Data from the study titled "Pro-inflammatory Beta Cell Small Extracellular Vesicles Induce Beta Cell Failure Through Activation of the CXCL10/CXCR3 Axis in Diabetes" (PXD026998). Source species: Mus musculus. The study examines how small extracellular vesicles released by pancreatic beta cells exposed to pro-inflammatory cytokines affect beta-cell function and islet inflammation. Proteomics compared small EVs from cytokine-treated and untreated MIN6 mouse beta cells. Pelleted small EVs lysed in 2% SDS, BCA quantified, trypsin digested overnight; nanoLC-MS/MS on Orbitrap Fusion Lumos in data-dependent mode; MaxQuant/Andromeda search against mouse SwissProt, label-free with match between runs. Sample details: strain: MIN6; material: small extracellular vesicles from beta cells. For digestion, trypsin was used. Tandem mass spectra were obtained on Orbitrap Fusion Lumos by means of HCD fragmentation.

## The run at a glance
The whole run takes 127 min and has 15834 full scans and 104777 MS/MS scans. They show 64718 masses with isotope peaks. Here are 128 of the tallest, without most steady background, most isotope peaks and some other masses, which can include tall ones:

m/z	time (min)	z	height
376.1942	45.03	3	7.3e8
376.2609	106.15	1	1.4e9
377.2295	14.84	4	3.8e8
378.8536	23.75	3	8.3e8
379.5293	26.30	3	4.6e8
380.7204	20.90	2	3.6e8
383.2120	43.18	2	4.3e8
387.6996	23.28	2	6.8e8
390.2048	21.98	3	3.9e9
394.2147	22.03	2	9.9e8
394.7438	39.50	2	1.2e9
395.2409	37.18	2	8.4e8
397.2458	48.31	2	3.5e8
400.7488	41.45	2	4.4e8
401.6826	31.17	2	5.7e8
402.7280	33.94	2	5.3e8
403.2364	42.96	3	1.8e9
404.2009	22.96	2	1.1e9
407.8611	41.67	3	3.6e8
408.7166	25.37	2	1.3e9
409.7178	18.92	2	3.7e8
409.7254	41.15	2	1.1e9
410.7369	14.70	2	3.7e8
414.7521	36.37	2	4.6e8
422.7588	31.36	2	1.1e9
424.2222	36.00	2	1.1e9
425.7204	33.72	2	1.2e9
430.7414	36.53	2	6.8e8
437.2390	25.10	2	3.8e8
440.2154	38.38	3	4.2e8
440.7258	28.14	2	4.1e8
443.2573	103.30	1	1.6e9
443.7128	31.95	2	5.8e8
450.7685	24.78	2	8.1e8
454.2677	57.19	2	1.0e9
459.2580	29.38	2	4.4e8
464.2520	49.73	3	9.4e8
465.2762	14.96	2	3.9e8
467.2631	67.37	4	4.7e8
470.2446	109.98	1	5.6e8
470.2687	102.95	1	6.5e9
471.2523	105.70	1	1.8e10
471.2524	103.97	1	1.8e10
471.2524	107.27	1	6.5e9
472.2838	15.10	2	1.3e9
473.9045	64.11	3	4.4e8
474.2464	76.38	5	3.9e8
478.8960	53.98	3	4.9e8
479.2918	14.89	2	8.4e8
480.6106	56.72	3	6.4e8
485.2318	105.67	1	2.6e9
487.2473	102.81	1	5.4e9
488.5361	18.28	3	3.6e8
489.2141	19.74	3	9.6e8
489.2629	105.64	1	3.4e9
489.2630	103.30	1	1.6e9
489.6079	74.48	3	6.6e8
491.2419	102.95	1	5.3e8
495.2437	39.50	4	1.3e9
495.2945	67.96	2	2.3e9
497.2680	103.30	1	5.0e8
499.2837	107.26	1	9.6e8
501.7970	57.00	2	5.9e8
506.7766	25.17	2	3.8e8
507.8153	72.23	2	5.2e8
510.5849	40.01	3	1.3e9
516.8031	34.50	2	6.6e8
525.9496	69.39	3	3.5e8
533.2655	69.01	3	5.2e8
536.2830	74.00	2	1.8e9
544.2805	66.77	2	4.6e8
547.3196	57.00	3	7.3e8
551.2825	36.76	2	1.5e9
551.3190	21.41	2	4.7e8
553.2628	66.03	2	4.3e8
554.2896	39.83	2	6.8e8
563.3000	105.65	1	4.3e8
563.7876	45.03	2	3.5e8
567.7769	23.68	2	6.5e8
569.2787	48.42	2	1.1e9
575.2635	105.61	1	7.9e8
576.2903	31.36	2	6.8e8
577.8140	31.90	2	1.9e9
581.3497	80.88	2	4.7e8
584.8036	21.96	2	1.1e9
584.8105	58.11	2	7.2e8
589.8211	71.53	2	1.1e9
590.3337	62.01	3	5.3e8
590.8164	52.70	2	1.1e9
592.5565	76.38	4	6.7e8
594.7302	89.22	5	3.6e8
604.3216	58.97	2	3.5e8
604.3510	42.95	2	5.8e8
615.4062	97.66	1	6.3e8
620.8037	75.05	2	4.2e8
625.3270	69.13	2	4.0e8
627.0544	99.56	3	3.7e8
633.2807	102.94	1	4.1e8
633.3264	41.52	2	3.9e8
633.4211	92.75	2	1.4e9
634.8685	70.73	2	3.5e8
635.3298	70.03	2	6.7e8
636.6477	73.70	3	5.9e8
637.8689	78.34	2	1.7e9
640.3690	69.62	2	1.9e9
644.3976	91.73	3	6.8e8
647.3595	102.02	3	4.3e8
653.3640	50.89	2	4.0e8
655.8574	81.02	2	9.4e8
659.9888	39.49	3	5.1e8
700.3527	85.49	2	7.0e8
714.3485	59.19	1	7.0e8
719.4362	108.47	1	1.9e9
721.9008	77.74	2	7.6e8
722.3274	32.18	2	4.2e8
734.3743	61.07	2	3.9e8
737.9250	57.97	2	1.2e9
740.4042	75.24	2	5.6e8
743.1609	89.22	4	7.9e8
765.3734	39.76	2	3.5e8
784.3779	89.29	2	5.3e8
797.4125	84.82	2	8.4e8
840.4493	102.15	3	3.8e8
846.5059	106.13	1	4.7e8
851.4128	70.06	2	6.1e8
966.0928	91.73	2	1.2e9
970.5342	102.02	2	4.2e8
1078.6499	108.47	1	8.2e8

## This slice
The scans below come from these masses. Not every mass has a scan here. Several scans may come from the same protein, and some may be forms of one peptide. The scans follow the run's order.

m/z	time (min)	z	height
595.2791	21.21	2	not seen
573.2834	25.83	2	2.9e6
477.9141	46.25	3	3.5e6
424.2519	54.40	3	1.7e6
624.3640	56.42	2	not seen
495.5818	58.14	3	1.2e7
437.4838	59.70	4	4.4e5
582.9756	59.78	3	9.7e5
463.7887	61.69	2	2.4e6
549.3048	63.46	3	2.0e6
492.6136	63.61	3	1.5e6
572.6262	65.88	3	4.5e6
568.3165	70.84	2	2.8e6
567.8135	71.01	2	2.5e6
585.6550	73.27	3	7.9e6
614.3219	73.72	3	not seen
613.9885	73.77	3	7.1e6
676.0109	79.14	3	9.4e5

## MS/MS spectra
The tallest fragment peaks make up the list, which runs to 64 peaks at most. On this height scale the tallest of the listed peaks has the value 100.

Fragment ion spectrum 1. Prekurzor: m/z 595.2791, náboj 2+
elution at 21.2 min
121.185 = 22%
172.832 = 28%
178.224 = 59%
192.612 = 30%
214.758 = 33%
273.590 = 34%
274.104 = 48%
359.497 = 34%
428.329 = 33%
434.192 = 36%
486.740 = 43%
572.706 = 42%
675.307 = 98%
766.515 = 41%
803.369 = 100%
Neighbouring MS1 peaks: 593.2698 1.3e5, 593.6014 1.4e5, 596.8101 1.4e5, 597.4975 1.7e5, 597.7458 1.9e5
Ion assignments:
m/z 675.307: y6
m/z 803.369: y7 +Q
m/z 274.104: b3 +SGE
Best candidate: SGELQGDEAQR
Posterior probability: 85%
Other contenders: n/a
Source protein: Solute carrier organic anion transporter family member 3A1 (Slco3a1, Q8R3L5)

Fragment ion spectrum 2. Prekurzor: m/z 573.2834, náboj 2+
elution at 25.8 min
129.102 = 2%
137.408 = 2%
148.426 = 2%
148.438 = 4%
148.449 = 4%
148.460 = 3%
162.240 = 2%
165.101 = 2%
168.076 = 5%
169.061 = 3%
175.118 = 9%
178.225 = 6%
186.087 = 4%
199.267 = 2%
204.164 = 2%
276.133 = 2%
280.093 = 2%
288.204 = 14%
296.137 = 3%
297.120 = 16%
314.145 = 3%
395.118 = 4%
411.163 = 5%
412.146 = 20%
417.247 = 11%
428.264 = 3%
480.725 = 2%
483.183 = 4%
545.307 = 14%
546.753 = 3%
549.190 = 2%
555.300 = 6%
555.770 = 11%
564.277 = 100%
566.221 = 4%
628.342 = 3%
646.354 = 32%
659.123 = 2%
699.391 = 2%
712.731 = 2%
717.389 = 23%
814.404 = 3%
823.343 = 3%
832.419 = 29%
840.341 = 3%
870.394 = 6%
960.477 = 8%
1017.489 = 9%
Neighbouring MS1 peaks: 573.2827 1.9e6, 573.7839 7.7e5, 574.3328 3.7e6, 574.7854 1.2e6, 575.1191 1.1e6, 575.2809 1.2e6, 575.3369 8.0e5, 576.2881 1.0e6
Ion assignments:
m/z 175.118: y1 +R
m/z 288.204: y2 +L
m/z 417.247: y3 +E
m/z 545.307: y4 +Q
m/z 646.354: y5 +T
m/z 717.389: y6 +A
m/z 832.419: y7 +D
m/z 960.477: y8 +Q
m/z 1017.489: y9 +G
m/z 186.087: b2 +QG
m/z 314.145: b3 +Q
m/z 628.342: y5-H2O
m/z 814.404: y7-H2O
m/z 168.076: b2-H2O
m/z 169.061: b2-NH3
m/z 296.137: b3-H2O
m/z 297.120: b3-NH3
m/z 411.163: b4-H2O
m/z 412.146: b4-NH3
m/z 483.183: b5-NH3
m/z 840.341: b8-H2O
m/z 564.277: precursor-H2O(2+)
Best candidate: QGQDATQELR
Posterior probability: 99%
Other contenders: n/a
Source protein: Angiopoietin-like protein 8 (Angptl8, Q8R1L8)

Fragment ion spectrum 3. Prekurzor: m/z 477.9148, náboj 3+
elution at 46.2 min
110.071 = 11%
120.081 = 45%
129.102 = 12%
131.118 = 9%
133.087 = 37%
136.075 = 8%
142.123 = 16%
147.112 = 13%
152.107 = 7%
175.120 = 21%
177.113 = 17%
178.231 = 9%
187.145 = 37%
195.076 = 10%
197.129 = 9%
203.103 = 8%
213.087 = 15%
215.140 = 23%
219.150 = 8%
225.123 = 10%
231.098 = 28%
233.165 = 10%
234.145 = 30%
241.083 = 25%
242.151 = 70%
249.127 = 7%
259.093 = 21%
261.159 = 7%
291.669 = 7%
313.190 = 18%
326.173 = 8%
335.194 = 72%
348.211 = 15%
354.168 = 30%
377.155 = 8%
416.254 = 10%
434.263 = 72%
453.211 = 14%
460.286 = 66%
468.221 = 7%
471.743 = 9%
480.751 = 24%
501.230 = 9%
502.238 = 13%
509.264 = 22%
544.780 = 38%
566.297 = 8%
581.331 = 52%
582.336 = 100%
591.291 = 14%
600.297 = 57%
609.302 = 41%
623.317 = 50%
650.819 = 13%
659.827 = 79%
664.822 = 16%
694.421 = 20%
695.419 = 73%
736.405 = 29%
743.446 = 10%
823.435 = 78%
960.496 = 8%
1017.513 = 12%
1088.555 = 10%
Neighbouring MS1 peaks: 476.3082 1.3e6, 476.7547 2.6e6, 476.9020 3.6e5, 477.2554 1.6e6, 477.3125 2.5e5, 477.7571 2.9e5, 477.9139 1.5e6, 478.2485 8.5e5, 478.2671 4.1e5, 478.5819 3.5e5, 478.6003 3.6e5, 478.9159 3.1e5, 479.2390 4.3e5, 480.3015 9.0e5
Ion assignments:
m/z 175.120: y1 +R
m/z 453.211: y3 +YD
m/z 566.297: y4 +L
m/z 623.317: y5 +G
m/z 736.405: y6 +L
m/z 823.435: y7 +S
m/z 960.496: y8 +H
m/z 480.751: y8(2+)
m/z 1017.513: y9 +G
m/z 509.264: y9(2+)
m/z 1088.555: y10 +A
m/z 544.780: y10(2+)
m/z 659.827: y12(2+) +TE
m/z 215.140: b2 +LT
m/z 609.302: b6
m/z 471.743: y8-H2O(2+)
m/z 600.297: y11-H2O(2+)
m/z 650.819: y12-H2O(2+)
m/z 197.129: b2-H2O
m/z 326.173: b3-H2O
m/z 591.291: b6-H2O
m/z 187.145: a2
m/z 110.071: imm. H
m/z 136.075: imm. Y
Best candidate: LTEAGHSLGLYDR
Posterior probability: 99%
Other contenders: n/a
Source protein: Angiopoietin-like protein 8 (Angptl8, Q8R1L8)
Likely interfering peptide: EELFVTSK (2+), giving y1 147.112, y2 234.145, b2 259.093, y3 335.194, y4 434.263, y5 581.331, y6 694.421

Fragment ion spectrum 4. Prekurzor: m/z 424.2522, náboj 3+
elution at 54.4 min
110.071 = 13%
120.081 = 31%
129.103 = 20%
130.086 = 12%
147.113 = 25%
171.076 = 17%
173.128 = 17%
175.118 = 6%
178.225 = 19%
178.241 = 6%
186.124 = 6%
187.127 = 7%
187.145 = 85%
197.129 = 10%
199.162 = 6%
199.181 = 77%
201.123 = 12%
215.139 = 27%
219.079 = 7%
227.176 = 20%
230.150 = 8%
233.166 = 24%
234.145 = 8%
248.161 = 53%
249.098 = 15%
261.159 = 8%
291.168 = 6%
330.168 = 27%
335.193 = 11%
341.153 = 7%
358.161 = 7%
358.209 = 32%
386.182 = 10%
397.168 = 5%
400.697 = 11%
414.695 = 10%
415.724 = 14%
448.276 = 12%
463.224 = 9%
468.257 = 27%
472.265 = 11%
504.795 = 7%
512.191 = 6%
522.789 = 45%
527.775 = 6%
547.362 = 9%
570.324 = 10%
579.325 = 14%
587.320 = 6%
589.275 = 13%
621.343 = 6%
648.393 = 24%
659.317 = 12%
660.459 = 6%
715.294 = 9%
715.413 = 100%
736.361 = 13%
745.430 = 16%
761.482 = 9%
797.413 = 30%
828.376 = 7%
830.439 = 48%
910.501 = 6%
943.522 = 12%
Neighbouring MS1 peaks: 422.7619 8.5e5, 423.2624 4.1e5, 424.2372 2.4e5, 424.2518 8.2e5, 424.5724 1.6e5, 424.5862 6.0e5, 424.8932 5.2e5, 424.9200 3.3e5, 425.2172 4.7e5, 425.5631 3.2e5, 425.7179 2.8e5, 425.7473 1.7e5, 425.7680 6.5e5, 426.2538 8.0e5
Ion assignments:
m/z 147.113: y1 +K
m/z 248.161: y2 +T
m/z 715.413: y6
m/z 358.209: y6(2+)
m/z 830.439: y7 +D
m/z 415.724: y7(2+)
m/z 943.522: y8 +L
m/z 472.265: y8(2+)
m/z 522.789: y9(2+) +T
m/z 227.176: b2 +LL
m/z 129.103: y1-H2O
m/z 130.086: y1-NH3
m/z 230.150: y2-H2O
m/z 570.324: y10-H2O(2+)
m/z 199.181: a2
m/z 187.145: internal LT-CO
m/z 197.129: internal PV
m/z 215.139: internal LT
m/z 330.168: internal TLD
m/z 468.257: internal DPVR
Best candidate: LLTLDPVRDTK
Posterior probability: 99%
Other contenders: n/a
Source protein: Interleukin-1 receptor type 1 (Il1r1, P13504)
Likely interfering peptide: DMQHLTVLTSK (3+), giving y2 234.145, y3 335.193, y4 448.276, b4 512.191, y6 648.393, y7 761.482

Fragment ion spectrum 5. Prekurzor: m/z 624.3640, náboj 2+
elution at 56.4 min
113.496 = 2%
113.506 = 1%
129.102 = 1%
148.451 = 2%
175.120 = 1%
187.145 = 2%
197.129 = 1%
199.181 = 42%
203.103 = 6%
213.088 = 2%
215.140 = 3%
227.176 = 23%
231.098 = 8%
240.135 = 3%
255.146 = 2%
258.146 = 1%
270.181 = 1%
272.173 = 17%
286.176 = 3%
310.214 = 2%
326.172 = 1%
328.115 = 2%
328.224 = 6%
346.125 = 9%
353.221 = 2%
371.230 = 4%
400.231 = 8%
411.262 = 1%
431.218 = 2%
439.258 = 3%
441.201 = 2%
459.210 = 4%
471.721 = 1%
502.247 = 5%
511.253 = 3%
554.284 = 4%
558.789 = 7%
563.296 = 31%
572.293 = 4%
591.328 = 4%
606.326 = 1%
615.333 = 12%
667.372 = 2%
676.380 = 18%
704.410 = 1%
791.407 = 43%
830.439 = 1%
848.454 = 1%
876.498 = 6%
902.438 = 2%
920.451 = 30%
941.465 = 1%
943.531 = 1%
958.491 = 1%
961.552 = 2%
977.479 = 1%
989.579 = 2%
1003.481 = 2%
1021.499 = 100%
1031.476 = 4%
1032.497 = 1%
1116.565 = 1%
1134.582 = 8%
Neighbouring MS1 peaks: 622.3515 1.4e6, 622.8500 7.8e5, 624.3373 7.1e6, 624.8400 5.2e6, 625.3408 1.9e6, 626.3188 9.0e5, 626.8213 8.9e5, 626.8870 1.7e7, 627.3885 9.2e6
Ion assignments:
m/z 286.176: y3 +PLG
m/z 876.498: y9
m/z 989.579: y10 +L
m/z 258.146: b2 +EK
m/z 371.230: b3 +L
m/z 848.454: b8
m/z 961.552: b9 +L
m/z 240.135: b2-H2O
m/z 353.221: b3-H2O
m/z 943.531: b9-H2O
Best candidate: EKLPAATHLPLG isolated at M+1
Posterior probability: 50%
Other contenders: n/a
Source protein: Interleukin-1 receptor type 1 (Il1r1, P13504), if the peptide is right

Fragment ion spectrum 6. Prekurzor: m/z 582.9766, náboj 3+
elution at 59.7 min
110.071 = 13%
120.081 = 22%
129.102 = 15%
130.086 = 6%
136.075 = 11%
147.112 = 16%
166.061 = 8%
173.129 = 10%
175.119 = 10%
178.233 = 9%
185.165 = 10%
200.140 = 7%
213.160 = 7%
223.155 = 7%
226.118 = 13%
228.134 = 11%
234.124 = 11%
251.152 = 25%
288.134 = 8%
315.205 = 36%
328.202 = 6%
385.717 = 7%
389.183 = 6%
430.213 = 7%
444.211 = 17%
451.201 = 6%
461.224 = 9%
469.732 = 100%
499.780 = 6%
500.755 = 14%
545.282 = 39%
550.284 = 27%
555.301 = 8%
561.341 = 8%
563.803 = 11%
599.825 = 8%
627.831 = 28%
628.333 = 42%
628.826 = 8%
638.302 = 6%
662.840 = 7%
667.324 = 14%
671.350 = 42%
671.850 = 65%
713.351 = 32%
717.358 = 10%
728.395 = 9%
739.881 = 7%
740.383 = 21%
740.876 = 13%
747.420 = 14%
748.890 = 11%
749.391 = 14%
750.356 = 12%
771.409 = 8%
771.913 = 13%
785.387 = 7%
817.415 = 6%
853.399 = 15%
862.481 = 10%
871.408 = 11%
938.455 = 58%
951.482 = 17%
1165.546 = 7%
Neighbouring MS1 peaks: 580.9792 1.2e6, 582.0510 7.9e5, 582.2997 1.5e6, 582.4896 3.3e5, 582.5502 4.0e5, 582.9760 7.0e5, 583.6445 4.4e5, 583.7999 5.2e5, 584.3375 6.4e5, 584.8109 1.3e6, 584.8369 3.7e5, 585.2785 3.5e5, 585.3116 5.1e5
Ion assignments:
m/z 147.112: y1 +K
m/z 315.205: y3 +PA
m/z 561.341: y5 +FV
m/z 747.420: y6 +W
m/z 563.803: y9(2+) +EHL
m/z 748.890: y12(2+) +QQN
m/z 817.415: y13(2+) +H
m/z 545.282: y13(3+)
m/z 251.152: b2 +IH
m/z 750.356: b6
m/z 444.211: b7(2+) +H
m/z 500.755: b8(2+) +L
m/z 667.324: b10(2+) +WF
m/z 129.102: y1-H2O
m/z 130.086: y1-NH3
m/z 200.140: y2-H2O
m/z 555.301: y9-NH3(2+)
m/z 739.881: y12-H2O(2+)
m/z 740.383: y12-NH3(2+)
m/z 223.155: a2
m/z 110.071: imm. H
m/z 120.081: imm. F
m/z 749.391: y12(2+) M+1
Best candidate: IHQQNEHLWFVPAK
Posterior probability: 99%
Other contenders: n/a
Source protein: Interleukin-1 receptor type 1 (Il1r1, P13504)

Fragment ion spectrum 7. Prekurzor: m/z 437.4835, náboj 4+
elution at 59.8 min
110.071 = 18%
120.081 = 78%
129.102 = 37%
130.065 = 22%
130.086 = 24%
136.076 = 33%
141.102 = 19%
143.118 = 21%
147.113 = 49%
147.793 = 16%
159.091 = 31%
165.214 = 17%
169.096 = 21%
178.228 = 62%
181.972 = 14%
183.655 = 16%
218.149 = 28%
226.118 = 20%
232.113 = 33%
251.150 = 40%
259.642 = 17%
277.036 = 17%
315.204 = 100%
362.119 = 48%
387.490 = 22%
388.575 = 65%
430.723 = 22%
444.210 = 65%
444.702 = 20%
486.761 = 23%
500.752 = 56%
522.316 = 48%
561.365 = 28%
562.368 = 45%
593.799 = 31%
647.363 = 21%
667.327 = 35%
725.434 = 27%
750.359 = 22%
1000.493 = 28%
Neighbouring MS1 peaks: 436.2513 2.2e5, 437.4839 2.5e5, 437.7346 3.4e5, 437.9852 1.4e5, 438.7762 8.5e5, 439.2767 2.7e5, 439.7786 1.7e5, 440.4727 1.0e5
Same neutral mass as scan 6, at another charge and at about the same time. Shared peaks include scan 6's b2, b6, b7(2+), b8(2+), b10(2+), y1 and y3.
Ion assignments:
m/z 147.113: y1 +K
m/z 218.149: y2 +A
m/z 315.204: y3 +P
m/z 251.150: b2 +IH
m/z 750.359: b6
m/z 444.210: b7(2+) +H
m/z 1000.493: b8 +L
m/z 500.752: b8(2+)
m/z 593.799: b9(2+) +W
m/z 667.327: b10(2+) +F
m/z 129.102: y1-H2O
m/z 130.086: y1-NH3
m/z 141.102: internal PA-CO
m/z 169.096: internal PA
m/z 110.071: imm. H
m/z 120.081: imm. F
m/z 159.091: imm. W
Best candidate: IHQQNEHLWFVPAK
Posterior probability: 99%
Other contenders: n/a
Source protein: Interleukin-1 receptor type 1 (Il1r1, P13504)

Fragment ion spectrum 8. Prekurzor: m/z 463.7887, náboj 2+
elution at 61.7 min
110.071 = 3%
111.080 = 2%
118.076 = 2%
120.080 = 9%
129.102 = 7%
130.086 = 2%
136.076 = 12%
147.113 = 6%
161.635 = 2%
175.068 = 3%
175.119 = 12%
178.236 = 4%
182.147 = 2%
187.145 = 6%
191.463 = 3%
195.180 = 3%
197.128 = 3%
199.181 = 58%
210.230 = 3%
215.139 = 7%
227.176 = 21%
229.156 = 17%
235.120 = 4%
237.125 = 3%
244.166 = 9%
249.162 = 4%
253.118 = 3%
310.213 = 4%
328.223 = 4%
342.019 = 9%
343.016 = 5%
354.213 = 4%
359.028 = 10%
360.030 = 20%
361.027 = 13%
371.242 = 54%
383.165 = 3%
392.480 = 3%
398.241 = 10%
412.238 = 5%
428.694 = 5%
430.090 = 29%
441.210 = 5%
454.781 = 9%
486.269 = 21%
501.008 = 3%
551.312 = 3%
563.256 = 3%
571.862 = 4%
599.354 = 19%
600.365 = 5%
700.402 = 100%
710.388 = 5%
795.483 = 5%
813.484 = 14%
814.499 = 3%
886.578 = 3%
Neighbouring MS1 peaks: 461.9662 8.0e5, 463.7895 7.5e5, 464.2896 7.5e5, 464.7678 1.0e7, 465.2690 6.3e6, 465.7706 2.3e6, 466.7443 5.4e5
Compared with scan 4, the neutral mass is about 344.17 Da lighter. Recurring here: scan 4's b2. Moved by the same mass: scan 4's y6 to 371.242 (y3 here), y7 to 486.269 (y4 here), y8 to 599.354 (y5 here).
Ion assignments:
m/z 175.119: y1 +R
m/z 371.242: y3 +PV
m/z 486.269: y4 +D
m/z 599.354: y5 +L
m/z 700.402: y6 +T
m/z 813.484: y7 +L
m/z 227.176: b2 +LL
m/z 328.223: b3 +T
m/z 354.213: y3-NH3
m/z 795.483: y7-H2O
m/z 398.241: y7-H2O(2+)
m/z 310.213: b3-H2O
m/z 199.181: a2
m/z 454.781: precursor-H2O(2+)
m/z 187.145: internal LT-CO
m/z 197.128: internal PV
m/z 215.139: internal LT
Best candidate: LLTLDPVR
Posterior probability: 99%
Other contenders: n/a
Source protein: Interleukin-1 receptor type 1 (Il1r1, P13504)

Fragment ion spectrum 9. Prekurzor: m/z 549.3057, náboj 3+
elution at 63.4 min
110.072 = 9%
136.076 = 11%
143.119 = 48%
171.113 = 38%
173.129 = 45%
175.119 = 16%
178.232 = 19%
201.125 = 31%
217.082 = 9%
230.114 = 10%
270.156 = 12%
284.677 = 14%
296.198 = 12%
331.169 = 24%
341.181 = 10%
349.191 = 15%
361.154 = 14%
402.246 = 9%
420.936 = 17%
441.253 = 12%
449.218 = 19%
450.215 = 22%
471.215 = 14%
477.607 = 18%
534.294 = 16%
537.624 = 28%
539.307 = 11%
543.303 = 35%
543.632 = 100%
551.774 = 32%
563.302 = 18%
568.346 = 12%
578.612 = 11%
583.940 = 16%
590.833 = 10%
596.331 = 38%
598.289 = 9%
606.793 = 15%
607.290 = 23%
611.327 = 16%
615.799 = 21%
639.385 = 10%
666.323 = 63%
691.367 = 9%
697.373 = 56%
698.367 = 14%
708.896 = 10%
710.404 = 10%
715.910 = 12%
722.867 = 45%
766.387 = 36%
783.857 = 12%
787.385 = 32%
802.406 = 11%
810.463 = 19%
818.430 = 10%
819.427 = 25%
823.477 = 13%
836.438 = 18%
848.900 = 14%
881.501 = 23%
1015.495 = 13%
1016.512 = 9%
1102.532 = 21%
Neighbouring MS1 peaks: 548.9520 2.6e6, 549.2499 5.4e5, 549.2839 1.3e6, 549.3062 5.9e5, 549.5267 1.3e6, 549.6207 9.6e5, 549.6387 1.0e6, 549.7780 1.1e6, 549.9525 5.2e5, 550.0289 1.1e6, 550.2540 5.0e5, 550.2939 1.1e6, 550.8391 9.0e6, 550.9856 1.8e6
Ion assignments:
m/z 175.119: y1 +R
m/z 402.246: y3 +VQ
m/z 539.307: y4 +H
m/z 270.156: y4(2+)
m/z 596.331: y5 +G
m/z 697.373: y6 +T
m/z 349.191: y6(2+)
m/z 810.463: y7 +L
m/z 881.501: y8 +A
m/z 441.253: y8(2+)
m/z 534.294: y9(2+) +W
m/z 590.833: y10(2+) +L
m/z 715.910: y12(2+) +HL
m/z 477.607: y12(3+)
m/z 836.438: b7
m/z 449.218: b4-NH3
m/z 818.430: b7-H2O
m/z 819.427: b7-NH3
m/z 543.303: precursor-H2O(3+)
m/z 543.632: precursor-NH3(3+)
m/z 110.072: imm. H
Best candidate: QSHLLWALTGHVQR
Posterior probability: 99%
Other contenders: n/a
Source protein: Angiopoietin-like protein 8 (Angptl8, Q8R1L8)

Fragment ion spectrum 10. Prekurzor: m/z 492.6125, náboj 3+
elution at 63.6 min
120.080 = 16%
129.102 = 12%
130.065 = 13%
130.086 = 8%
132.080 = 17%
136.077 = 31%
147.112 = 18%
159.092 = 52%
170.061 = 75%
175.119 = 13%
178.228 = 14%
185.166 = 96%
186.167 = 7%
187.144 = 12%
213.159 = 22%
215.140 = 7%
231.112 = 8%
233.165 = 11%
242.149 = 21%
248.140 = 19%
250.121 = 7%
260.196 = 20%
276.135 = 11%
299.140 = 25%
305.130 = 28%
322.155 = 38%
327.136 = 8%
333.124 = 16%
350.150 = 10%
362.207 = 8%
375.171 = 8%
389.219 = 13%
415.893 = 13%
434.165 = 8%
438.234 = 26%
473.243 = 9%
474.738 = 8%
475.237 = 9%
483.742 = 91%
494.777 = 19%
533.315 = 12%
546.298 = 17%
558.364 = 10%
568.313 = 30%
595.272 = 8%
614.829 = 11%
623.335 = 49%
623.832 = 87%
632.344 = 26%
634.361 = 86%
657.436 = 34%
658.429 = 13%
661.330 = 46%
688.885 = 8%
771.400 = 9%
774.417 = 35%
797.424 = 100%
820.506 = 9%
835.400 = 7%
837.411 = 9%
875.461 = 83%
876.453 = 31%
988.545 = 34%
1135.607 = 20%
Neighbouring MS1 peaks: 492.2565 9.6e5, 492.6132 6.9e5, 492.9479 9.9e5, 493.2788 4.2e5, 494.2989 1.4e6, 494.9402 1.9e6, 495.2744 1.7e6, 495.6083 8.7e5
Ion assignments:
m/z 175.119: y1 +R
m/z 546.298: y4 +ENK
m/z 661.330: y5 +D
m/z 774.417: y6 +I
m/z 875.461: y7 +T
m/z 438.234: y7(2+)
m/z 988.545: y8 +I
m/z 494.777: y8(2+)
m/z 1135.607: y9 +F
m/z 568.313: y9(2+)
m/z 632.344: y10(2+) +Q
m/z 688.885: y11(2+) +I
m/z 213.159: b2 +VI
m/z 322.155: y5-H2O(2+)
m/z 623.335: y10-H2O(2+)
m/z 623.832: y10-NH3(2+)
m/z 185.166: a2
m/z 187.144: internal IT-CO
m/z 215.140: internal IT
m/z 242.149: internal IQ
m/z 248.140: internal QF-CO
m/z 276.135: internal QF
m/z 362.207: internal FIT
m/z 389.219: internal IQF
m/z 120.080: imm. F
m/z 186.167: a2 M+1
Best candidate: VIQFITIDENKR
Posterior probability: 99%
Other contenders: n/a
Source protein: Interleukin-1 receptor type 1 (Il1r1, P13504)

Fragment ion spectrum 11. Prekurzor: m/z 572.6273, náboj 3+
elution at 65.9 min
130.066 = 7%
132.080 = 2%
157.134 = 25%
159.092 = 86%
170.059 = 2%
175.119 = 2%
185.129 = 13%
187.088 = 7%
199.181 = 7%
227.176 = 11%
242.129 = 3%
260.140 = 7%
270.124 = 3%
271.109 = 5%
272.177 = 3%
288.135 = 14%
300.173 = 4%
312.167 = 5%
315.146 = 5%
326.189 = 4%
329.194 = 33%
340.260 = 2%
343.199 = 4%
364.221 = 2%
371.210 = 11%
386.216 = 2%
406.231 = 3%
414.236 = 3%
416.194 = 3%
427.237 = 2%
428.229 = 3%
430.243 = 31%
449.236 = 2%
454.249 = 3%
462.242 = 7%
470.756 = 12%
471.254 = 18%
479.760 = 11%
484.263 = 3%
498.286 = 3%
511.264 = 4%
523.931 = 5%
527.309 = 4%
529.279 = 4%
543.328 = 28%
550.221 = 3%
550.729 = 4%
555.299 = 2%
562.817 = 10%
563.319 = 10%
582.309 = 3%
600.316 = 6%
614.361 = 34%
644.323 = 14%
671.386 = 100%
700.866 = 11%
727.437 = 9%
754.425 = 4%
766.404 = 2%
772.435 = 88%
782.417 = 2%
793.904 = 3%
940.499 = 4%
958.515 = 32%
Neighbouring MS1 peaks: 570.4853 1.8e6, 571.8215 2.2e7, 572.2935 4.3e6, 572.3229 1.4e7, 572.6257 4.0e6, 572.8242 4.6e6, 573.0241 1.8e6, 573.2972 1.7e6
Ion assignments:
m/z 766.404: y6
m/z 644.323: y11(2+)
m/z 700.866: y12(2+) +L
m/z 793.904: y13(2+) +W
m/z 315.146: b3 +GAW
m/z 428.229: b4 +L
m/z 159.092: imm. W
Best candidate: GAWLGQAHQEFETLK isolated at M+1
Posterior probability: 40%
Other contenders: n/a
Source protein: Angiopoietin-like protein 8 (Angptl8, Q8R1L8), if the peptide is right

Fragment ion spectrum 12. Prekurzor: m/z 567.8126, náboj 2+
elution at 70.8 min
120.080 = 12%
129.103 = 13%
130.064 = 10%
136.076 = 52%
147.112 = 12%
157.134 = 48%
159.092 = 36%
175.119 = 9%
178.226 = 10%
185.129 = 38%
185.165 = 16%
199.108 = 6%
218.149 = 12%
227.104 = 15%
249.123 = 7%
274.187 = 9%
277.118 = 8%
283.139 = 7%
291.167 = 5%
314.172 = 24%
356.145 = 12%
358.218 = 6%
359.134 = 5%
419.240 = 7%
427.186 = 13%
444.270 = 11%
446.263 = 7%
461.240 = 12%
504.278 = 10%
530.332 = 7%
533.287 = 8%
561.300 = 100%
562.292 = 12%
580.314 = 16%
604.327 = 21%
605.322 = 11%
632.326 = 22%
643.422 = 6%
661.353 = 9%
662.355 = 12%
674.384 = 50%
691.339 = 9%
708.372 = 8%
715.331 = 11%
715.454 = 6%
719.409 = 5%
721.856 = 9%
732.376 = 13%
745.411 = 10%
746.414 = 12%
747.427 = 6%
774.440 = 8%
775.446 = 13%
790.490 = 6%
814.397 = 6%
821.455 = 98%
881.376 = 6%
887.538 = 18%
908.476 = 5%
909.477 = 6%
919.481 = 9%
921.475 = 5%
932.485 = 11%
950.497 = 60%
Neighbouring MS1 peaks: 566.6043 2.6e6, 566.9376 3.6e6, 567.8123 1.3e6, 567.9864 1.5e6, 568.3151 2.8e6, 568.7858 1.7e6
Ion assignments:
m/z 175.119: y1 +R
m/z 274.187: y2 +V
m/z 504.278: y4 +TE
m/z 561.300: y5 +G
m/z 674.384: y6 +L
m/z 821.455: y7 +F
m/z 950.497: y8 +E
m/z 185.129: b2 +AL
m/z 314.172: b3 +E
m/z 461.240: b4 +F
m/z 932.485: y8-H2O
m/z 157.134: a2
m/z 249.123: internal EF-CO
m/z 277.118: internal EF
m/z 120.080: imm. F
Best candidate: ALEFLGTEVR
Posterior probability: 99%
Other contenders: n/a
Source protein: Angiopoietin-like protein 8 (Angptl8, Q8R1L8)

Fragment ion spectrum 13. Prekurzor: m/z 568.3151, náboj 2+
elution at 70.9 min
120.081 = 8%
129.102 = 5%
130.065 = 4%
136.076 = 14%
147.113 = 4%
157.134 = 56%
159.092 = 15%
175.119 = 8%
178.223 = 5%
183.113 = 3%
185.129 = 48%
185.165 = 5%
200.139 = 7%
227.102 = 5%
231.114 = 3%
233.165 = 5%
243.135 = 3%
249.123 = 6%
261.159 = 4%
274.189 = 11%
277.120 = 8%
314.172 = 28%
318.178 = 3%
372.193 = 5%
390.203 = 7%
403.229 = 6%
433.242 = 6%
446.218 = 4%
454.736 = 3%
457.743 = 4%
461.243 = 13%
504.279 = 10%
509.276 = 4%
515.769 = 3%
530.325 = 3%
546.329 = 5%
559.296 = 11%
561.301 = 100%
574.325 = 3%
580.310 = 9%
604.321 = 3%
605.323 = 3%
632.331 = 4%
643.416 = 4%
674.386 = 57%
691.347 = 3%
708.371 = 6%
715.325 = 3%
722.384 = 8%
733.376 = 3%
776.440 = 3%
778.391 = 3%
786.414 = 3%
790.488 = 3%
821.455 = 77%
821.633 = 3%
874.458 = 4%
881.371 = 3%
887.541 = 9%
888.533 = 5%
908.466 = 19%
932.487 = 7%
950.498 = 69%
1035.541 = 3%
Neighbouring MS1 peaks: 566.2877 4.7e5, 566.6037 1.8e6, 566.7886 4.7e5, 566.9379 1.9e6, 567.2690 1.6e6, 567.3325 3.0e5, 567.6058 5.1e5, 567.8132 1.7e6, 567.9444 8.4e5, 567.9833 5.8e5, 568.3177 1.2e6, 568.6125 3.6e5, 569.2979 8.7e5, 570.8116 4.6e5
Ion assignments:
m/z 175.119: y1 +R
m/z 274.189: y2 +V
m/z 403.229: y3 +E
m/z 504.279: y4 +T
m/z 561.301: y5 +G
m/z 674.386: y6 +L
m/z 821.455: y7 +F
m/z 950.498: y8 +E
m/z 185.129: b2 +AL
m/z 314.172: b3 +E
m/z 461.243: b4 +F
m/z 574.325: b5 +L
m/z 932.487: y8-H2O
m/z 157.134: a2
m/z 546.329: a5
m/z 559.296: precursor-NH3(2+)
m/z 233.165: internal FL-CO
m/z 243.135: internal LE
m/z 249.123: internal EF-CO
m/z 261.159: internal FL
m/z 277.120: internal EF
m/z 372.193: internal LEF-H2O
m/z 390.203: internal LEF
m/z 120.081: imm. F
Best candidate: ALEFLGTEVR isolated at M+1
Posterior probability: 99%
Other contenders: n/a
Source protein: Angiopoietin-like protein 8 (Angptl8, Q8R1L8)

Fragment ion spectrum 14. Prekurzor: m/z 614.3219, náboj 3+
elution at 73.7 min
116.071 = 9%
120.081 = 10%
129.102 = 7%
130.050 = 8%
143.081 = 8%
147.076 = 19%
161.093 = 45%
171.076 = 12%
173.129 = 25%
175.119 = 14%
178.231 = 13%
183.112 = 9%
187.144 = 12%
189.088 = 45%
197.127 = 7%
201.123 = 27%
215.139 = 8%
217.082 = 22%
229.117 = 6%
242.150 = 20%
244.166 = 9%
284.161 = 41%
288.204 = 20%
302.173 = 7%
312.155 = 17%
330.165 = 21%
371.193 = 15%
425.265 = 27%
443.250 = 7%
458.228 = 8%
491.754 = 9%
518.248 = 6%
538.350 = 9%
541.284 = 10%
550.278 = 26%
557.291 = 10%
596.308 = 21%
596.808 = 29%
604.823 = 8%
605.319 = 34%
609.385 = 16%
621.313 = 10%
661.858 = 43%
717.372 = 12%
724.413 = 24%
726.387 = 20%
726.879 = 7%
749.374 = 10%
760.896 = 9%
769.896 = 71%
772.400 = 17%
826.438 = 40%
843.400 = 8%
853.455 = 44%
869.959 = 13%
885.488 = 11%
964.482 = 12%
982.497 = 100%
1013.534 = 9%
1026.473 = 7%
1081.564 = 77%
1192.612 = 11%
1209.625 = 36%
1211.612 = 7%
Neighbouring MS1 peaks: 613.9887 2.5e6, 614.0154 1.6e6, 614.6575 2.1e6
Ion assignments:
m/z 175.119: y1 +R
m/z 288.204: y2 +L
m/z 425.265: y3 +H
m/z 538.350: y4 +L
m/z 609.385: y5 +A
m/z 724.413: y6 +D
m/z 853.455: y7 +E
m/z 982.497: y8 +E
m/z 491.754: y8(2+)
m/z 1081.564: y9 +V
m/z 541.284: y9(2+)
m/z 1209.625: y10 +Q
m/z 605.319: y10(2+)
m/z 661.858: y11(2+) +I
m/z 726.387: y12(2+) +E
m/z 769.896: y13(2+) +S
m/z 826.438: y14(2+) +L
m/z 869.959: y15(2+) +S
m/z 189.088: b2 +TS
m/z 302.173: b3 +L
m/z 518.248: b5 +SE
m/z 964.482: y8-H2O
m/z 1192.612: y10-NH3
m/z 596.308: y10-H2O(2+)
m/z 596.808: y10-NH3(2+)
m/z 717.372: y12-H2O(2+)
m/z 760.896: y13-H2O(2+)
m/z 171.076: b2-H2O
m/z 284.161: b3-H2O
m/z 371.193: b4-H2O
m/z 161.093: a2
m/z 173.129: internal SL-CO
m/z 183.112: internal SL-H2O
m/z 201.123: internal SL
m/z 217.082: internal SE
m/z 229.117: internal VE
m/z 242.150: internal IQ
m/z 312.155: internal LSE-H2O
m/z 330.165: internal LSE
m/z 443.250: internal LSEI
m/z 458.228: internal SEIQ
Best candidate: TSLSEIQVEEDALHLR isolated at M+1
Posterior probability: 99%
Other contenders: n/a
Source protein: Angiopoietin-like protein 8 (Angptl8, Q8R1L8)

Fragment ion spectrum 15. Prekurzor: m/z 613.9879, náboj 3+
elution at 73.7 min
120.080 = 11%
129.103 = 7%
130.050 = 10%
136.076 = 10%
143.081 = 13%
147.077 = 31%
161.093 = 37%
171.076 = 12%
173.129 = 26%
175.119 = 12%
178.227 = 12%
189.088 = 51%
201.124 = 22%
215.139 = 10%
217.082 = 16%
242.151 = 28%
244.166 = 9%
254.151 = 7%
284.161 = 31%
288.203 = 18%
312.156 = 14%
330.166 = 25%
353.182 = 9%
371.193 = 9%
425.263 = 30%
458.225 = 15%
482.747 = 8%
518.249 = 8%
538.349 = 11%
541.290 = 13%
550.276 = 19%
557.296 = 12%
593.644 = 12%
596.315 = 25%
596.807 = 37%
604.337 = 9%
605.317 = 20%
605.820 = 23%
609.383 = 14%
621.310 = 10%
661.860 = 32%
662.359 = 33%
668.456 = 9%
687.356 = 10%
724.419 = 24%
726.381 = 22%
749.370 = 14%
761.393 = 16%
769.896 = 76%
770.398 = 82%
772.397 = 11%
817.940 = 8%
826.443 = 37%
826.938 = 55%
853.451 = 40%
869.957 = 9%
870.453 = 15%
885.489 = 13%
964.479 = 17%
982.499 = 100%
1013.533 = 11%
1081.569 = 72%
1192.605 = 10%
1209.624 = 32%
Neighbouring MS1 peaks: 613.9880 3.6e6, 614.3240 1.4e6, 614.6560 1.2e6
Ion assignments:
m/z 175.119: y1 +R
m/z 288.203: y2 +L
m/z 425.263: y3 +H
m/z 538.349: y4 +L
m/z 609.383: y5 +A
m/z 724.419: y6 +D
m/z 853.451: y7 +E
m/z 982.499: y8 +E
m/z 1081.569: y9 +V
m/z 541.290: y9(2+)
m/z 1209.624: y10 +Q
m/z 605.317: y10(2+)
m/z 661.860: y11(2+) +I
m/z 726.381: y12(2+) +E
m/z 769.896: y13(2+) +S
m/z 826.443: y14(2+) +L
m/z 869.957: y15(2+) +S
m/z 189.088: b2 +TS
m/z 518.249: b5 +LSE
m/z 964.479: y8-H2O
m/z 482.747: y8-H2O(2+)
m/z 1192.605: y10-NH3
m/z 596.315: y10-H2O(2+)
m/z 596.807: y10-NH3(2+)
m/z 761.393: y13-NH3(2+)
m/z 171.076: b2-H2O
m/z 284.161: b3-H2O
m/z 371.193: b4-H2O
m/z 161.093: a2
m/z 173.129: internal SL-CO
m/z 201.124: internal SL
m/z 217.082: internal SE
m/z 242.151: internal IQ
m/z 312.156: internal LSE-H2O
m/z 330.166: internal LSE
m/z 458.225: internal SEIQ
m/z 605.820: y10(2+) M+1
m/z 662.359: y11(2+) M+1
m/z 770.398: y13(2+) M+1
m/z 826.938: y14(2+) M+1
m/z 870.453: y15(2+) M+1
Best candidate: TSLSEIQVEEDALHLR
Posterior probability: 99%
Other contenders: n/a
Source protein: Angiopoietin-like protein 8 (Angptl8, Q8R1L8)

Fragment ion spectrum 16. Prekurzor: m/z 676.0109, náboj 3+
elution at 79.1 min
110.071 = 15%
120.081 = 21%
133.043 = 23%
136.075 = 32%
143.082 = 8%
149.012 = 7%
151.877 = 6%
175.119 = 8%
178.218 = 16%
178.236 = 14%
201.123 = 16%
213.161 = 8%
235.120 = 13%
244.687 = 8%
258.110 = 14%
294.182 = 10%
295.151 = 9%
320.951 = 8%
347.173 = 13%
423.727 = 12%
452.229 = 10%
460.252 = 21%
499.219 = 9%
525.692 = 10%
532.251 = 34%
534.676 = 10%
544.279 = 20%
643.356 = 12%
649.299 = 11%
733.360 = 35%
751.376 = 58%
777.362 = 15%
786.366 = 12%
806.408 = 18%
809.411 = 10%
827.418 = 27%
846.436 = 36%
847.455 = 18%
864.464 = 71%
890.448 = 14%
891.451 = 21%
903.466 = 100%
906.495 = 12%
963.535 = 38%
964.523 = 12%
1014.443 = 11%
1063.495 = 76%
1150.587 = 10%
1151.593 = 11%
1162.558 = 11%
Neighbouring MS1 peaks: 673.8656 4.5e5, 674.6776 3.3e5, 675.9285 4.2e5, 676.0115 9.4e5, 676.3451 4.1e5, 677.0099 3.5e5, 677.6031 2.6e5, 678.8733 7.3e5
Ion assignments:
m/z 294.182: y2 +FK
m/z 544.279: y4 +SY
m/z 643.356: y5 +V
m/z 806.408: y6 +Y
m/z 903.466: y7 +P
m/z 452.229: y7(2+)
m/z 1063.495: y8 +C(cam)
m/z 532.251: y8(2+)
m/z 1162.558: y9 +V
m/z 751.376: b8
m/z 864.464: b9 +L
m/z 963.535: b10 +V
m/z 733.360: b8-H2O
m/z 846.436: b9-H2O
m/z 423.727: b9-H2O(2+)
m/z 201.123: internal SL
m/z 213.161: internal LV
m/z 110.071: imm. H
m/z 120.081: imm. F
m/z 133.043: imm. C(cam)
m/z 136.075: imm. Y
Best candidate: LHIAGDGSLVC(cam)PYVSYFK
Posterior probability: 90%
Other contenders: n/a
Source protein: Interleukin-1 receptor type 1 (Il1r1, P13504)

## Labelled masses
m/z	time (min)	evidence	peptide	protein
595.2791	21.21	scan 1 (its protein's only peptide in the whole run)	SGELQGDEAQR	Slco3a1 (rests on one peptide)
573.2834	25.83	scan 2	QGQDATQELR	Angptl8
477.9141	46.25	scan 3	LTEAGHSLGLYDR	Angptl8
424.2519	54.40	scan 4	LLTLDPVRDTK	Il1r1
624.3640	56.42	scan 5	EKLPAATHLPLG isolated at M+1 (uncertain)	Il1r1, if the peptide is right
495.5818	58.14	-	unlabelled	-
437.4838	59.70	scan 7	IHQQNEHLWFVPAK	Il1r1
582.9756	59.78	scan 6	IHQQNEHLWFVPAK	Il1r1
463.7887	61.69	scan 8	LLTLDPVR	Il1r1
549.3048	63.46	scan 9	QSHLLWALTGHVQR	Angptl8
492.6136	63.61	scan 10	VIQFITIDENKR	Il1r1
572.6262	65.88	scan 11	GAWLGQAHQEFETLK isolated at M+1 (only a guess)	Angptl8, if the peptide is right
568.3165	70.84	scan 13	ALEFLGTEVR isolated at M+1	Angptl8
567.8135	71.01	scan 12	ALEFLGTEVR	Angptl8
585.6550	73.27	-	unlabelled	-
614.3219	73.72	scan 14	TSLSEIQVEEDALHLR isolated at M+1	Angptl8
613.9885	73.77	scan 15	TSLSEIQVEEDALHLR	Angptl8
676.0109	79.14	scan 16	LHIAGDGSLVC(cam)PYVSYFK	Il1r1

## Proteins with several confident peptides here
- Scans 2, 3, 9, 12, 13, 14 and 15: 5 peptides of Angiopoietin-like protein 8 (Angptl8, Q8R1L8). These scans cover residues 60-108 and 159-172 of its 198 residues. Scan 11 may belong here too.
- Scans 4, 6, 7, 8, 10 and 16: 5 peptides of Interleukin-1 receptor type 1 (Il1r1, P13504). These scans cover residues 77-90, 135-152, 215-226 and 554-564 of its 576 residues. Scan 5 may belong here too.